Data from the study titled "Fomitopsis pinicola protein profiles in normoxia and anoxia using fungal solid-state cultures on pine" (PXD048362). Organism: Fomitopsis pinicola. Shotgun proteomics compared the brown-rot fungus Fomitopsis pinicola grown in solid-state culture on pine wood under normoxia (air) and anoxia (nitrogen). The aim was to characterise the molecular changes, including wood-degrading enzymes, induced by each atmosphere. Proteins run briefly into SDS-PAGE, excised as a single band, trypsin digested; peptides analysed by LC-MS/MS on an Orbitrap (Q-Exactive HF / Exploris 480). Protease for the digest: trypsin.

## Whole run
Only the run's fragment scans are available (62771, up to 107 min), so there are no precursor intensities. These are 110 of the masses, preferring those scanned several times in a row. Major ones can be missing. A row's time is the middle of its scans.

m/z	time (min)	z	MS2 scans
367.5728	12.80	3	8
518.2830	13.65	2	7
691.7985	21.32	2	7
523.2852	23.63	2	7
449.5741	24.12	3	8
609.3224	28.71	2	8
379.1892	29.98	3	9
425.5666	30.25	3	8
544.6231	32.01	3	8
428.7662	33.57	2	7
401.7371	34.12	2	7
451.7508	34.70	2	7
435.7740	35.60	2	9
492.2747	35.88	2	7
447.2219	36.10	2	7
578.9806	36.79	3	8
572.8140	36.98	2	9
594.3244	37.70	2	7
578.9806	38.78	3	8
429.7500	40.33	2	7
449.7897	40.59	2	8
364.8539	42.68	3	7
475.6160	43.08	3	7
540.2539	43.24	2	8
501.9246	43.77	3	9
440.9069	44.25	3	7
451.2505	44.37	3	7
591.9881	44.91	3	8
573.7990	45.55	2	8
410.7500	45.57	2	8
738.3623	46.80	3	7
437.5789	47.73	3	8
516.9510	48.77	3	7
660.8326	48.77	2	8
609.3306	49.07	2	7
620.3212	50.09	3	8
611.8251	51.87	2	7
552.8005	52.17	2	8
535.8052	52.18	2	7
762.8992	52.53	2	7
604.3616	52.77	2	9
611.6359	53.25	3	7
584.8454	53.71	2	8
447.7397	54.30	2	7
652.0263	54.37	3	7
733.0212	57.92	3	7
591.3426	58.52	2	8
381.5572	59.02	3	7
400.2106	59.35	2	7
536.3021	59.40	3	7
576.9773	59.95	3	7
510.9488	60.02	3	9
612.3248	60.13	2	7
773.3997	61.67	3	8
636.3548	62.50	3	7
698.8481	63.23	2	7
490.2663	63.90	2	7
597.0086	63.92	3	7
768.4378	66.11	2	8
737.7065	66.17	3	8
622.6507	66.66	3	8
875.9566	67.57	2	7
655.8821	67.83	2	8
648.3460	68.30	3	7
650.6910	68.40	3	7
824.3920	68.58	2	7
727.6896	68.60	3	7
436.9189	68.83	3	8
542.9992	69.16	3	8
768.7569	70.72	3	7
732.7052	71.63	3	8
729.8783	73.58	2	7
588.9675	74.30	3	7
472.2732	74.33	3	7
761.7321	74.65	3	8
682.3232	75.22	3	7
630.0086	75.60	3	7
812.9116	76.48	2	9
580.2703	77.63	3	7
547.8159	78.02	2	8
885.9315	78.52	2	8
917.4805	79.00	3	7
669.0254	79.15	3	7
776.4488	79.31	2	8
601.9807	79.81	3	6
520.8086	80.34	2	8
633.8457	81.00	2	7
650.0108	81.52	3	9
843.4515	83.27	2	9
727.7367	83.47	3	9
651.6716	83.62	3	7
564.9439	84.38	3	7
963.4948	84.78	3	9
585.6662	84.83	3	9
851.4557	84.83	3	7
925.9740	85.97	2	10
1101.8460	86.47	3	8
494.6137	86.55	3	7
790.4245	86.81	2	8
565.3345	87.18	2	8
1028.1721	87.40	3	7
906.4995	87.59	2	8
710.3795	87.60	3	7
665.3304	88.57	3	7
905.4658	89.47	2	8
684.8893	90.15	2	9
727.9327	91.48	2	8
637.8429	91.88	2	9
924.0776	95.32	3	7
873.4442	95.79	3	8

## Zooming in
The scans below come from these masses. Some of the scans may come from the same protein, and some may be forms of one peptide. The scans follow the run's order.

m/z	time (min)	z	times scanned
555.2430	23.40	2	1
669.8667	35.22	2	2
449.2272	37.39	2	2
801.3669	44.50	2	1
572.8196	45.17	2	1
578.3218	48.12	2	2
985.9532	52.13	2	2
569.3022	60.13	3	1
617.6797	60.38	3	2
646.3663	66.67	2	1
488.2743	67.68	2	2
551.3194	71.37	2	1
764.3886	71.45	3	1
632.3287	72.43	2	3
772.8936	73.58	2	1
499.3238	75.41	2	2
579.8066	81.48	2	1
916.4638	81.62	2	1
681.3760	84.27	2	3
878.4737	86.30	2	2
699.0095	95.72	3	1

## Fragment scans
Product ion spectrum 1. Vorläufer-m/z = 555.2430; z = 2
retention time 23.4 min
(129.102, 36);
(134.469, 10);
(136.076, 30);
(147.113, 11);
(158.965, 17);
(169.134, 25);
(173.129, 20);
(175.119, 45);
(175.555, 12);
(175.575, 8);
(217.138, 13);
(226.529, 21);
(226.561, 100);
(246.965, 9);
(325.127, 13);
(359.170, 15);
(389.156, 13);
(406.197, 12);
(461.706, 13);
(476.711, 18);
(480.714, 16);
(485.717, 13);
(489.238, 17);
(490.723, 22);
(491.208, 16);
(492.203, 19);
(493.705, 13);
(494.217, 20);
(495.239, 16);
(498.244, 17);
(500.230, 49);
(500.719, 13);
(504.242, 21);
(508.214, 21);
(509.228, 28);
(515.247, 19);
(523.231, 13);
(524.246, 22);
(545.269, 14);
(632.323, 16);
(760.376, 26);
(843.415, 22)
Fragment annotation: nothing assigned
Peptide call: unknown

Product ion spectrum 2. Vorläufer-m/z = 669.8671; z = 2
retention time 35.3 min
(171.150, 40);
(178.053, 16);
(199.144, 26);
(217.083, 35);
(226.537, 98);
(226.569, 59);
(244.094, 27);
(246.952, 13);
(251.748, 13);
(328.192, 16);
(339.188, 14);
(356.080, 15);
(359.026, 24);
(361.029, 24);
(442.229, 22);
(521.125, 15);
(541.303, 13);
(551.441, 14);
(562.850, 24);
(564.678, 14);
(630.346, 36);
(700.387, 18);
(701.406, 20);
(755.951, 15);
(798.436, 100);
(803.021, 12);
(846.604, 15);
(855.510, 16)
Fragment annotation:
- 630.346: y6+
- 798.436: y8+ +PA
- 199.144: b2+ +VV
- 442.229: b4+ +EN
- 541.303: b5+ +V
- 171.150: a2+
Peptide call: VVENVPAPTVDAK (prob. 90%)
Protein: Mitochondrial pyruvate carrier (FOMPIDRAFT_1034965, S8EJE9, Fomitopsis schrenkii)

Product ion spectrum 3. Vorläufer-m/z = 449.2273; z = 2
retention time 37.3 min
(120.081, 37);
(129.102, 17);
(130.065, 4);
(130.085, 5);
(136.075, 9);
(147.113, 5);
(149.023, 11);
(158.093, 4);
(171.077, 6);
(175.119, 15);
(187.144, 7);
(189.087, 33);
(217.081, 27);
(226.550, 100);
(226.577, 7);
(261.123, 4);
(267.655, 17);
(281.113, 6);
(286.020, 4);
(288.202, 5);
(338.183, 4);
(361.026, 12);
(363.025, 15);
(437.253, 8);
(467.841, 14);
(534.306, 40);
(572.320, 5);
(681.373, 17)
Fragment annotation:
- 175.119: y1+ +R
- 338.183: y2+ +Y
- 437.253: y3+ +V
- 534.306: y4+ +P
- 267.655: y4++
- 681.373: y5+ +F
- 217.081: b2+ +SE
- 158.093: y1-NH3+
- 189.087: a2+
- 120.081: imm. F
- 136.075: imm. Y
Peptide call: SEFPVYR (prob. 99%)
Protein: Nucleoporin (FOMPIDRAFT_98858, S8EKM3, Fomitopsis schrenkii)

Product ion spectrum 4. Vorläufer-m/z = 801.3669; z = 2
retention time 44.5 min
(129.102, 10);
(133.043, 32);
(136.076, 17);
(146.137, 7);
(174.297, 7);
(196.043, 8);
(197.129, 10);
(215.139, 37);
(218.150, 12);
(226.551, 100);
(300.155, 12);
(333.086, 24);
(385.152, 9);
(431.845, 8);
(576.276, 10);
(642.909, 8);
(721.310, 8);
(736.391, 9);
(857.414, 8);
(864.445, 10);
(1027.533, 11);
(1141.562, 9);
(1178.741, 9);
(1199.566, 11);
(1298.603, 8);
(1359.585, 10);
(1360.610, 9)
Fragment annotation:
- 218.150: y2+ +AK
- 736.391: y6+
- 864.445: y7+ +Q
- 1027.533: y8+ +Y
- 1199.566: y10+ +GD
- 1359.585: y11+ +C(cam)
- 129.102: y1-H2O+
- 385.152: b3-H2O+
- 215.139: a2+
- 333.086: int C(cam)GD
- 133.043: imm. C(cam)
- 136.076: imm. Y
Peptide call: EIC(cam)GDYQQLNYAK (prob. 99%)
Protein: Nucleoporin (FOMPIDRAFT_98858, S8EKM3, Fomitopsis schrenkii)

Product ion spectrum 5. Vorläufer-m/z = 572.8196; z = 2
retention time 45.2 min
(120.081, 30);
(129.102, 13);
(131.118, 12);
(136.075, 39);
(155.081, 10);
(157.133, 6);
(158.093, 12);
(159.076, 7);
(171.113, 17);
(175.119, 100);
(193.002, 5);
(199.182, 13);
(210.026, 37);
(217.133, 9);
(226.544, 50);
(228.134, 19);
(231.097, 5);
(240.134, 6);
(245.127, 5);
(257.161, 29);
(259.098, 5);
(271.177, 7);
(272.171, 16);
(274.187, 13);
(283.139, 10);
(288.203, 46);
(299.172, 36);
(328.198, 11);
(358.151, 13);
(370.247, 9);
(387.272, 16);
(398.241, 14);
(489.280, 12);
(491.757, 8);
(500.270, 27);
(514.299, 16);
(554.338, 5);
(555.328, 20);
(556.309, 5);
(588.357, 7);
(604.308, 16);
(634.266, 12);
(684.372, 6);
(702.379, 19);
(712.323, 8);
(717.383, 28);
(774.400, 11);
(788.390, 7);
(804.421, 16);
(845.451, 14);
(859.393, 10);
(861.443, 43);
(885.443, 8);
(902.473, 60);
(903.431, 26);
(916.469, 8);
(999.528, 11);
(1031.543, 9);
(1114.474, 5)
Fragment annotation:
- 175.119: y1+ +R
- 274.187: y2+ +V
- 489.280: y5+ +AGS
- 804.421: y8+ +TDV
- 861.443: y9+ +G
- 1031.543: y11+ +GI
- 171.113: b2+ +LG
- 158.093: y1-NH3+
- 257.161: y2-NH3+
- 228.134: int GIG
Peptide call: LGIGTDVAGSVR (prob. 99%)
Protein: amidase (FOMPIDRAFT_86402, S8DNA7, Fomitopsis schrenkii)
Likely also present: FPGQLNSDLR, charge 2, m/z 573.80; its peaks: b2+ 245.127, y2+ 288.203, y5+ 604.308, y7+ 845.451, b8+ 859.393, y8+ 902.473, y9+ 999.528

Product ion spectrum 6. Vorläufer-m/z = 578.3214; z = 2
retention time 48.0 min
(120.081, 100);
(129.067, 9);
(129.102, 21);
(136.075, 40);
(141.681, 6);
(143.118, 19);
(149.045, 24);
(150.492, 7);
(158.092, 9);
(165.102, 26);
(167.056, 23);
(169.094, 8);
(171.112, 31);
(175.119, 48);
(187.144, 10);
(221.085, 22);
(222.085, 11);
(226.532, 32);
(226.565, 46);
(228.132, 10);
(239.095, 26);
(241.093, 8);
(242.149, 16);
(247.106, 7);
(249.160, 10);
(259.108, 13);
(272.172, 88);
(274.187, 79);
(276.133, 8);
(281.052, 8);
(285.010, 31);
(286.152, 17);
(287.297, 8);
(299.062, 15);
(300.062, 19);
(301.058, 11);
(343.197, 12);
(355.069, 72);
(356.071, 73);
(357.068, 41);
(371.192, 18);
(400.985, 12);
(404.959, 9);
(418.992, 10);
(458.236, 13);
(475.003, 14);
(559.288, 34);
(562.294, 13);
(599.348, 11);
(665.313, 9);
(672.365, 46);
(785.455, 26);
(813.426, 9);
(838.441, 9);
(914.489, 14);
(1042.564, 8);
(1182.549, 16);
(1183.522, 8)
Fragment annotation:
- 175.119: y1+ +R
- 458.236: y4+ +PEG
- 559.288: y5+ +T
- 672.365: y6+ +L
- 785.455: y7+ +I
- 914.489: y8+ +E
- 1042.564: y10+ +GA
- 171.112: b2+ +LG
- 242.149: b3+ +A
- 371.192: b4+ +E
- 158.092: y1-NH3+
- 143.118: a2+
- 343.197: a4+
Peptide call: LGAEILTPEGR (prob. 99%)
Protein: Phosphoglycerate mutase-like protein (FOMPIDRAFT_1022123, S8EKX8, Fomitopsis schrenkii)

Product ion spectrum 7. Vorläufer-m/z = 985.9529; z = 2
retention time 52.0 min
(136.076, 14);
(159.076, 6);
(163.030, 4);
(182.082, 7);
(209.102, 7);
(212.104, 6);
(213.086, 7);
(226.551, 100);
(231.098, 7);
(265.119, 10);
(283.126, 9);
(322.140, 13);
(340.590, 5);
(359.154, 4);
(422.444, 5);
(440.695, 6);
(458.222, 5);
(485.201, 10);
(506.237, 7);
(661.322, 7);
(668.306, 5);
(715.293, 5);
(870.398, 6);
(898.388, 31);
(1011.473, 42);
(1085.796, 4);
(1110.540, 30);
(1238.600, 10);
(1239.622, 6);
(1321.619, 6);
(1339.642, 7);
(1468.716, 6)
Fragment annotation:
- 182.082: y1+ +Y
- 283.126: y2+ +T
- 209.102: b2+ +HA
- 668.306: b6+
- 898.388: b8+ +TE
- 1011.473: b9+ +I
- 506.237: b9++
- 1110.540: b10+ +V
- 1238.600: b11+ +Q
- 1339.642: b12+ +T
- 1468.716: b13+ +E
- 265.119: y2-H2O+
- 322.140: y3-H2O+
- 485.201: y4-H2O+
- 715.293: y6-H2O+
- 440.695: b8-H2O++
- 1321.619: b12-H2O+
- 661.322: b12-H2O++
- 870.398: a8+
- 159.076: int GT
- 213.086: int TE-H2O
- 231.098: int TE
- 359.154: int TEQ
- 458.222: int VQTE
- 136.076: imm. Y
Peptide call: HATEQTTEIVQTEYGTY (prob. 99%)
Protein: CipC protein (FOMPIDRAFT_49484, S8G0A2, Fomitopsis schrenkii)

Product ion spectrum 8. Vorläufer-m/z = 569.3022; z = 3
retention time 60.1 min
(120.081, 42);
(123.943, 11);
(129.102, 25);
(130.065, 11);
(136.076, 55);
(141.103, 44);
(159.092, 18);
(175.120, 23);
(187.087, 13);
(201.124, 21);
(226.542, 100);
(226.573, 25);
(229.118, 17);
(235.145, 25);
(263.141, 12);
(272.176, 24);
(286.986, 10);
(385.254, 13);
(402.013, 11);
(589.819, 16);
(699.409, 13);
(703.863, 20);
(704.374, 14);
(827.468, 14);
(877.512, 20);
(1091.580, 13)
Fragment annotation:
- 175.120: y1+ +R
- 385.254: y3+ +PL
- 699.409: y6+ +EGK
- 827.468: y7+ +Q
- 1091.580: y9+ +TY
- 703.863: y12++ +DLS
- 272.176: a2+
- 136.076: imm. Y
- 159.092: imm. W
Peptide call: LWDLSTYQEGKPLR (prob. 99%)
Protein: Uncharacterized protein (FOMPIDRAFT_1044419, S8G707, Fomitopsis schrenkii)

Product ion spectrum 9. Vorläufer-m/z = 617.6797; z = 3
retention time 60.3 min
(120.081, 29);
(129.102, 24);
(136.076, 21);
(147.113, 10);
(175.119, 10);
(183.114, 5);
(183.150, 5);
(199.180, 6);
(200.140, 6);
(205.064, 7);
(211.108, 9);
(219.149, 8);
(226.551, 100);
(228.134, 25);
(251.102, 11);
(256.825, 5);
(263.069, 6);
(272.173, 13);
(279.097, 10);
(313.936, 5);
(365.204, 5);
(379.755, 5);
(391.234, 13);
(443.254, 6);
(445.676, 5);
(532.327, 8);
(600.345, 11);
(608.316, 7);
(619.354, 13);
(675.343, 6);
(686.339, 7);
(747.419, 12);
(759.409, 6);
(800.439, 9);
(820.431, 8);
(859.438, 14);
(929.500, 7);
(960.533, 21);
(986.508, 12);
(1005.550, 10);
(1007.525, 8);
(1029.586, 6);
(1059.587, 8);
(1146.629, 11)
Fragment annotation:
- 175.119: y1+ +R
- 272.173: y2+ +P
- 532.327: y4+ +FI
- 619.354: y5+ +S
- 747.419: y6+ +Q
- 960.533: y9+ +GGV
- 1059.587: y10+ +V
- 1146.629: y11+ +S
- 228.134: b2+ +VQ
- 1005.550: b10+
- 365.204: y6-H2O++
- 443.254: y8-H2O++
- 211.108: b2-NH3+
- 608.316: b12-NH3++
- 200.140: a2+
- 120.081: imm. F
Peptide call: VQIINHSVGGVQSFIPR (prob. 99%)
Protein: Nucleoporin (FOMPIDRAFT_98858, S8EKM3, Fomitopsis schrenkii)

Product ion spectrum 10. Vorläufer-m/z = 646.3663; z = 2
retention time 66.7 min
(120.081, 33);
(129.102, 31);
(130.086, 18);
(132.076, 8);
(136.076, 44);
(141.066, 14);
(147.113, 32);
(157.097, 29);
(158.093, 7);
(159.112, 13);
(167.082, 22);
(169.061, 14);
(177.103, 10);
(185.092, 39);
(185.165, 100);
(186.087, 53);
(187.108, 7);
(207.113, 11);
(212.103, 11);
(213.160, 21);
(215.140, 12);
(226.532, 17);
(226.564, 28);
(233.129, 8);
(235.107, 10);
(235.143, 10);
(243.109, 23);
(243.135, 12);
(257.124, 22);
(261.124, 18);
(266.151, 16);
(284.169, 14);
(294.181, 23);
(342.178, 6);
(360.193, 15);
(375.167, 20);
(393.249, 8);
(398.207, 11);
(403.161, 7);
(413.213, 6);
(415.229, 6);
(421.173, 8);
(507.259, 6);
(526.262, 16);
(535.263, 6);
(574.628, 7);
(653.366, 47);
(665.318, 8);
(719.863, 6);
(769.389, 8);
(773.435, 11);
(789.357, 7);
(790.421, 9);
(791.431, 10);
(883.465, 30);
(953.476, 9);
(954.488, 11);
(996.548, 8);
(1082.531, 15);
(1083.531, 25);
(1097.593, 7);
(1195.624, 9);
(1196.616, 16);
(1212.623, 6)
Fragment annotation:
- 147.113: y1+ +K
- 243.135: b2+ +LE
- 129.102: y1-H2O+
- 130.086: y1-NH3+
- 215.140: a2+
- 136.076: imm. Y
Peptide call: LEYLTLAVGNAK (prob. 60%)
Protein: Nucleoporin (FOMPIDRAFT_98858, S8EKM3, Fomitopsis schrenkii), if the peptide is right
Likely also present: ANAYVGFDTITQQIEHK, charge 3, m/z 645.66; its peaks: b2+ 186.087, b3+ 257.124, y2+ 284.169, y3+ 413.213, y7+ 883.465, y8+ 996.548, y9+ 1097.593, y10+ 1212.623

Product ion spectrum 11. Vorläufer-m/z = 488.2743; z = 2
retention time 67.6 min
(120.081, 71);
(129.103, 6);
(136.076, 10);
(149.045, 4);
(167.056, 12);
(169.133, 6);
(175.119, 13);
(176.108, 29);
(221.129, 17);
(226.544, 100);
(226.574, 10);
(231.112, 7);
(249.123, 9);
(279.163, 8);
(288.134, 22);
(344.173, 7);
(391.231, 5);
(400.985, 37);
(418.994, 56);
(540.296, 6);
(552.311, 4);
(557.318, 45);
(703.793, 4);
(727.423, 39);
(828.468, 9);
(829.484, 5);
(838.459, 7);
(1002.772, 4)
Fragment annotation:
- 175.119: y1+ +R
- 557.318: y4+ +PVW
- 279.163: y4++
- 727.423: y6+ +GL
- 828.468: y7+ +T
- 249.123: b2+ +FT
- 344.173: y2-NH3+
- 540.296: y4-NH3+
- 231.112: b2-H2O+
- 288.134: b3-H2O+
- 221.129: a2+
- 120.081: imm. F
Peptide call: FTGLPVWR (prob. 99%)
Protein: Phosphoglycerate mutase-like protein (FOMPIDRAFT_1022123, S8EKX8, Fomitopsis schrenkii)

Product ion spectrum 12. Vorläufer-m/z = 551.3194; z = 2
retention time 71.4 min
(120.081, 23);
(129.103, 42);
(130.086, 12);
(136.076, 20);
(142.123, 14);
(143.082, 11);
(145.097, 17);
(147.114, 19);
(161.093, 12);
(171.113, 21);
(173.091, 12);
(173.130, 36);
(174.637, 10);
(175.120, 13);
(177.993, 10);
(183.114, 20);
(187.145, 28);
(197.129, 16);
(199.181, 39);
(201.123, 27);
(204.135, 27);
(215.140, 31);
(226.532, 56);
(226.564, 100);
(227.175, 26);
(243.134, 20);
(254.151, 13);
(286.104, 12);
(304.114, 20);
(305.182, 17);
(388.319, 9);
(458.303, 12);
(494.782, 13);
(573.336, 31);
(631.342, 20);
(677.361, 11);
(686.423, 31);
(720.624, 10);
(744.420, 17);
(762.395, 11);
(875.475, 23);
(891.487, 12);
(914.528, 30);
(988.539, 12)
Fragment annotation:
- 147.114: y1+ +K
- 204.135: y2+ +G
- 631.342: y7+
- 744.420: y8+ +L
- 875.475: y9+ +M
- 988.539: y10+ +L
- 494.782: y10++
- 227.175: b2+ +LL
- 129.103: y1-H2O+
- 130.086: y1-NH3+
- 199.181: a2+
Peptide call: LLMLGLDAAGK (prob. 90%)
Protein: ADP-ribosylation factor 6 (DAEQUDRAFT_752163, A0A165N1L7, Daedalea quercina)
Likely also present: TSDILDVIAR, charge 2, m/z 551.81; its peaks: y1+ 175.120, b3+ 304.114, y5+ 573.336, y6+ 686.423, y8+ 914.528

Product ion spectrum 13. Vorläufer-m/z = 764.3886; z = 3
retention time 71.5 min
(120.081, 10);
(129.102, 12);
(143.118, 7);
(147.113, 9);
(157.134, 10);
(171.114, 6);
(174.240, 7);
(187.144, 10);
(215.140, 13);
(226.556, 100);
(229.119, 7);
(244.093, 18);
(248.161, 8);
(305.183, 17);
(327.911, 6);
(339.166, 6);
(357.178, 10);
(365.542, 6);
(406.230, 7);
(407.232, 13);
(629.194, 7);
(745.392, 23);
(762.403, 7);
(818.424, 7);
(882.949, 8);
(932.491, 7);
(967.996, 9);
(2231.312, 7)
Fragment annotation:
- 147.113: y1+ +K
- 248.161: y2+ +T
- 932.491: y8+
- 882.949: y15++
- 967.996: y17++ +AV
- 229.119: b2+ +ID
- 357.178: b3+ +Q
- 129.102: y1-H2O+
- 339.166: b3-H2O+
Peptide call: IDQAVDQYLAELNPSRTETK (prob. 90%)
Protein: Nucleoporin (FOMPIDRAFT_98858, S8EKM3, Fomitopsis schrenkii)

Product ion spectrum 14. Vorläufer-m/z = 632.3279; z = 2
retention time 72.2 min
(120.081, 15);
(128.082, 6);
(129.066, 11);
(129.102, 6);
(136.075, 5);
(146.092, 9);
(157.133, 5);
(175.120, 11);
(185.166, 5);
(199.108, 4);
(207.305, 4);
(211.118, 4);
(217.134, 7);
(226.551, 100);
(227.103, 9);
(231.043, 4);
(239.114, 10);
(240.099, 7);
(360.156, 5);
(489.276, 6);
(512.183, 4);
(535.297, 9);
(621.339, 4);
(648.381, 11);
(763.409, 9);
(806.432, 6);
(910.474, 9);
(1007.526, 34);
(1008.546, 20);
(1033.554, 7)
Fragment annotation:
- 175.120: y1+ +R
- 535.297: y5+
- 648.381: y6+ +L
- 763.409: y7+ +D
- 910.474: y8+ +F
- 1007.526: y9+ +P
- 239.114: b2-H2O+
- 240.099: b2-NH3+
- 360.156: int PFD
- 120.081: imm. F
Peptide call: QQPFDLGVGFR (prob. 99%)
Protein: Phosphoglycerate mutase-like protein (FOMPIDRAFT_1022123, S8EKX8, Fomitopsis schrenkii)

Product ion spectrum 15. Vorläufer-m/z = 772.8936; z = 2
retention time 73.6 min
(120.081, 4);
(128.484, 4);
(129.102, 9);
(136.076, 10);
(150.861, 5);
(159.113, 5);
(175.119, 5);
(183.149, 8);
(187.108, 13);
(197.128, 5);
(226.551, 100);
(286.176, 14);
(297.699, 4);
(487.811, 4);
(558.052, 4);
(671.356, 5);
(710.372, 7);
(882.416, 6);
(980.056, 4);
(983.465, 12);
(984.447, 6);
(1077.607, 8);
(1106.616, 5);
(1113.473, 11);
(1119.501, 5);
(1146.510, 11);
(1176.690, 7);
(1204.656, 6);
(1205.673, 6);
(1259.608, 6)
Fragment annotation:
- 175.119: y1+ +R
- 710.372: y6+
- 882.416: y8+ +GD
- 983.465: y9+ +T
- 1259.608: y11+ +LY
- 187.108: b2+ +SV
- 286.176: b3+ +V
- 159.113: a2+
- 120.081: imm. F
- 136.076: imm. Y
Peptide call: SVVLYTGDTMGFVR (prob. 99%)
Protein: Uncharacterized protein (FOMPIDRAFT_1044419, S8G707, Fomitopsis schrenkii)

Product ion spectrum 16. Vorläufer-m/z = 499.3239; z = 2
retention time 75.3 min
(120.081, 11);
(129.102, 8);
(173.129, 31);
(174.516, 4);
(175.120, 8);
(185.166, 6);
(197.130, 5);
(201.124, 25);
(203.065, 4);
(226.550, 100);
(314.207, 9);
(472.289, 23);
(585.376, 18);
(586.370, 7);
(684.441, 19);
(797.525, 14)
Fragment annotation:
- 175.120: y1+ +R
- 472.289: y4+ +PSL
- 585.376: y5+ +I
- 684.441: y6+ +V
- 797.525: y7+ +L
- 201.124: b2+ +SL
- 314.207: b3+ +L
- 173.129: a2+
Peptide call: SLLVIPSLR (prob. 99%)
Protein: Uncharacterized protein (FOMPIDRAFT_1044419, S8G707, Fomitopsis schrenkii)

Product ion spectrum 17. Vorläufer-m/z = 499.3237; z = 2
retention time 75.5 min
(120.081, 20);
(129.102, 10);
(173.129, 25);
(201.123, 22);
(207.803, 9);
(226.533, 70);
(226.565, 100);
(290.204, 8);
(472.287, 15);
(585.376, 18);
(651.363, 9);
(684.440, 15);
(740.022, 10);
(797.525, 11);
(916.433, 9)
Same precursor as scan 16 and at about the same time. Recurring here: that scan's b2+, y4+, y5+, y6+ and y7+.
Fragment annotation:
- 472.287: y4+
- 585.376: y5+ +I
- 684.440: y6+ +V
- 797.525: y7+ +L
- 201.123: b2+ +SL
- 173.129: a2+
Peptide call: SLLVIPSLR (prob. 99%)
Protein: Uncharacterized protein (FOMPIDRAFT_1044419, S8G707, Fomitopsis schrenkii)

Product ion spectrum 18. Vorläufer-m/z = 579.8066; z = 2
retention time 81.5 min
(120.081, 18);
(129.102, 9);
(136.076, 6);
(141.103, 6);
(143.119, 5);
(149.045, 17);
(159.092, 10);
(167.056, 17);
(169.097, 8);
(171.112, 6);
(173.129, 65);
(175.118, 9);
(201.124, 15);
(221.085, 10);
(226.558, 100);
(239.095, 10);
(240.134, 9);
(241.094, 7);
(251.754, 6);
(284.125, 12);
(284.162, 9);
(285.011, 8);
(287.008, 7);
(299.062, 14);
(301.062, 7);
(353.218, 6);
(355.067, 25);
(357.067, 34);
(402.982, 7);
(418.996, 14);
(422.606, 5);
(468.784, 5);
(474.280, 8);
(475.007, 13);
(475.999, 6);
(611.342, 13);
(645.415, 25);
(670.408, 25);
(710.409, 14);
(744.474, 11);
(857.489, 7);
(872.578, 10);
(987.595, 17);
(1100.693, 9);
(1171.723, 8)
Fragment annotation:
- 175.118: y1+ +R
- 474.280: y3+ +WL
- 611.342: y4+ +H
- 710.409: y5+ +V
- 857.489: y6+ +F
- 284.125: b3-H2O+
- 120.081: imm. F
- 159.092: imm. W
Peptide call: (ac)-ASTFVHWLR (prob. 90%)
Protein: Mitochondrial pyruvate carrier (FOMPIDRAFT_1034965, S8EJE9, Fomitopsis schrenkii)

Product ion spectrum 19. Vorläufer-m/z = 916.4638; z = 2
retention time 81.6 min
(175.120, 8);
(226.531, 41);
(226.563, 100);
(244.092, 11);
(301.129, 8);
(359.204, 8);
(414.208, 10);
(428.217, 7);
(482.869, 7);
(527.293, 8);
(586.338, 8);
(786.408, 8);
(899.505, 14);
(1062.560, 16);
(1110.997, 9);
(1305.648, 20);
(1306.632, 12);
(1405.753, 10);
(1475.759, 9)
Fragment annotation:
- 175.120: y1+ +R
- 359.204: y3+ +PS
- 586.338: y5+ +LN
- 786.408: y7+ +AE
- 899.505: y8+ +L
- 1062.560: y9+ +Y
- 1305.648: y11+ +DQ
- 1475.759: y13+ +AV
- 428.217: b4+
Peptide call: IDQAVDQYLAELNPSR (prob. 99%)
Protein: Nucleoporin (FOMPIDRAFT_98858, S8EKM3, Fomitopsis schrenkii)

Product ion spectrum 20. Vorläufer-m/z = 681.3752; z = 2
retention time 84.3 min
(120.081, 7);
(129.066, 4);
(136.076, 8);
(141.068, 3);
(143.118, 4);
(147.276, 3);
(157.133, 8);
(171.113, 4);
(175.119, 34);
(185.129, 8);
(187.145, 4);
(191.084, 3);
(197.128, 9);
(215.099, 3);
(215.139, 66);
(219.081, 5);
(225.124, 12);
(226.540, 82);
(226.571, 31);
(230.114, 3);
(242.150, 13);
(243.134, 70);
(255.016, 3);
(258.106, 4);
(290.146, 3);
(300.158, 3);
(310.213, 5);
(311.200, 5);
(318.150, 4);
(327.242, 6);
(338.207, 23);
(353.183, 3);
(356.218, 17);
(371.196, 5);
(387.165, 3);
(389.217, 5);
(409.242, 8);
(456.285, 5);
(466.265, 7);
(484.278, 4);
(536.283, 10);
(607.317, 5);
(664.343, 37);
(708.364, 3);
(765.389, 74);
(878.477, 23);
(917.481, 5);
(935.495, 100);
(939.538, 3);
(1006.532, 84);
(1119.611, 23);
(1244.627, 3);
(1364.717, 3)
Fragment annotation:
- 175.119: y1+ +R
- 290.146: y2+ +D
- 389.217: y3+ +V
- 536.283: y4+ +F
- 607.317: y5+ +A
- 664.343: y6+ +G
- 765.389: y7+ +T
- 878.477: y8+ +L
- 935.495: y9+ +G
- 1006.532: y10+ +A
- 1119.611: y11+ +L
- 243.134: b2+ +EL
- 356.218: b3+ +L
- 484.278: b5+ +AG
- 917.481: y9-H2O+
- 225.124: b2-H2O+
- 338.207: b3-H2O+
- 409.242: b4-H2O+
- 466.265: b5-H2O+
- 215.139: a2+
- 456.285: a5+
- 129.066: int AG
- 143.118: int GL-CO
- 157.133: int LA-CO
- 171.113: int GL
- 185.129: int LA
- 230.114: int TGA
- 242.150: int LAG
- 120.081: imm. F
Peptide call: ELLAGLTGAFVDR (prob. 99%)
Protein: CipC protein (FOMPIDRAFT_49484, S8G0A2, Fomitopsis schrenkii)

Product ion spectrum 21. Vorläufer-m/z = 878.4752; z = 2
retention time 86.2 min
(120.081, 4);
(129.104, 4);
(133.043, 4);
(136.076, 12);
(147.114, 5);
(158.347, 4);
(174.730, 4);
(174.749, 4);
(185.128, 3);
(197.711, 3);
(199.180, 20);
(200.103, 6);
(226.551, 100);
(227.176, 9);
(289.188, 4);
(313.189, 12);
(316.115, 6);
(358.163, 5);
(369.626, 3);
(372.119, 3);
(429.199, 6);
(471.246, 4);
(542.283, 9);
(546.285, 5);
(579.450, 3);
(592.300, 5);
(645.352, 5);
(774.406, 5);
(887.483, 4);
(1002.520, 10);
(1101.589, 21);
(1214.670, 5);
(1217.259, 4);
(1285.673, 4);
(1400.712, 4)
Fragment annotation:
- 147.114: y1+ +K
- 289.188: y3+ +AA
- 546.285: y6+ +GEA
- 645.352: y7+ +V
- 774.406: y8+ +E
- 887.483: y9+ +L
- 1002.520: y10+ +D
- 1101.589: y11+ +V
- 1214.670: y12+ +I
- 1400.712: y14+ +DA
- 227.176: b2+ +LI
- 471.246: b4+ +ED
- 542.283: b5+ +A
- 129.104: y1-H2O+
- 199.180: a2+
- 316.115: int EDA
- 358.163: int IED
- 429.199: int IEDA
Peptide call: LIEDAIVDLEVGEAAAK (prob. 99%)
Protein: Nucleoporin (FOMPIDRAFT_98858, S8EKM3, Fomitopsis schrenkii)

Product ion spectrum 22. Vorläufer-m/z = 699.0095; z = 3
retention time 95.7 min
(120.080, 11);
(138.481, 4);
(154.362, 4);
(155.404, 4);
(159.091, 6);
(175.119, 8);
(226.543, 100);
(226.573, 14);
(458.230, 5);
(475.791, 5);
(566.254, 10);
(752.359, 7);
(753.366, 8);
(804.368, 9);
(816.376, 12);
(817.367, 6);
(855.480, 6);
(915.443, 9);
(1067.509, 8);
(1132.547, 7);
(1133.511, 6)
Fragment annotation:
- 175.119: y1+ +R
- 566.254: y4+ +FED
- 752.359: y6+ +SV
- 1067.509: y9+ +DSL
- 816.376: b6+
- 915.443: b7+ +V
- 458.230: b7++
- 120.080: imm. F
Peptide call: LHC(cam)YELVLDSLSVFEDR (prob. 90%)
Protein: Nucleoporin (FOMPIDRAFT_98858, S8EKM3, Fomitopsis schrenkii)

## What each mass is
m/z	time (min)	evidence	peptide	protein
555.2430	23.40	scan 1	unassigned	-
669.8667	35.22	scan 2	VVENVPAPTVDAK	Mitochondrial pyruvate carrier (S8EJE9)
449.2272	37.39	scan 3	SEFPVYR	Nucleoporin (S8EKM3)
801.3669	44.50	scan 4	EIC(cam)GDYQQLNYAK	Nucleoporin (S8EKM3)
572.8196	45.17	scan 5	LGIGTDVAGSVR	amidase (S8DNA7)
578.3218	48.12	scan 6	LGAEILTPEGR	Phosphoglycerate mutase-like protein (S8EKX8)
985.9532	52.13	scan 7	HATEQTTEIVQTEYGTY	CipC protein (S8G0A2)
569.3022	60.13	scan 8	LWDLSTYQEGKPLR	Uncharacterized protein (S8G707)
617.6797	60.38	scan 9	VQIINHSVGGVQSFIPR	Nucleoporin (S8EKM3)
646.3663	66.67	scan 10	LEYLTLAVGNAK (uncertain)	Nucleoporin (S8EKM3), if the peptide is right
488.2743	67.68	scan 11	FTGLPVWR	Phosphoglycerate mutase-like protein (S8EKX8)
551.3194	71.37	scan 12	LLMLGLDAAGK	ADP-ribosylation factor 6 (A0A165N1L7)
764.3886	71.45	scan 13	IDQAVDQYLAELNPSRTETK	Nucleoporin (S8EKM3)
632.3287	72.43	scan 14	QQPFDLGVGFR	Phosphoglycerate mutase-like protein (S8EKX8)
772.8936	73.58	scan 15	SVVLYTGDTMGFVR	Uncharacterized protein (S8G707)
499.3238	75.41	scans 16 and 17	SLLVIPSLR	Uncharacterized protein (S8G707)
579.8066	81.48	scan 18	(ac)-ASTFVHWLR	Mitochondrial pyruvate carrier (S8EJE9)
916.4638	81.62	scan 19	IDQAVDQYLAELNPSR	Nucleoporin (S8EKM3)
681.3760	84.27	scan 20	ELLAGLTGAFVDR	CipC protein (S8G0A2)
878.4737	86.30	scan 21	LIEDAIVDLEVGEAAAK	Nucleoporin (S8EKM3)
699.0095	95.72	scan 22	LHC(cam)YELVLDSLSVFEDR	Nucleoporin (S8EKM3)

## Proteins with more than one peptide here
- Scans 2 and 18: 2 peptides of Mitochondrial pyruvate carrier (FOMPIDRAFT_1034965, S8EJE9, Fomitopsis schrenkii). These scans cover residues 2-10 and 107-119 of its 119 residues.
- Scans 3, 4, 9, 13, 19, 21 and 22: 7 peptides of Nucleoporin (FOMPIDRAFT_98858, S8EKM3, Fomitopsis schrenkii). These scans cover residues 250-266, 909-921, 962-978, 1194-1210 and 1317-1343 of its 1357 residues. Scan 10 may belong here too.
- Scans 6, 11 and 14: 3 peptides of Phosphoglycerate mutase-like protein (FOMPIDRAFT_1022123, S8EKX8, Fomitopsis schrenkii). These scans cover residues 186-207 and 217-224 of its 567 residues.
- Scans 7 and 20: 2 peptides of CipC protein (FOMPIDRAFT_49484, S8G0A2, Fomitopsis schrenkii). These scans cover residues 58-70 and 88-104 of its 104 residues.
- Scans 8, 15, 16 and 17: 3 peptides of Uncharacterized protein (FOMPIDRAFT_1044419, S8G707, Fomitopsis schrenkii). These scans cover residues 133-141, 154-167 and 191-204 of its 409 residues.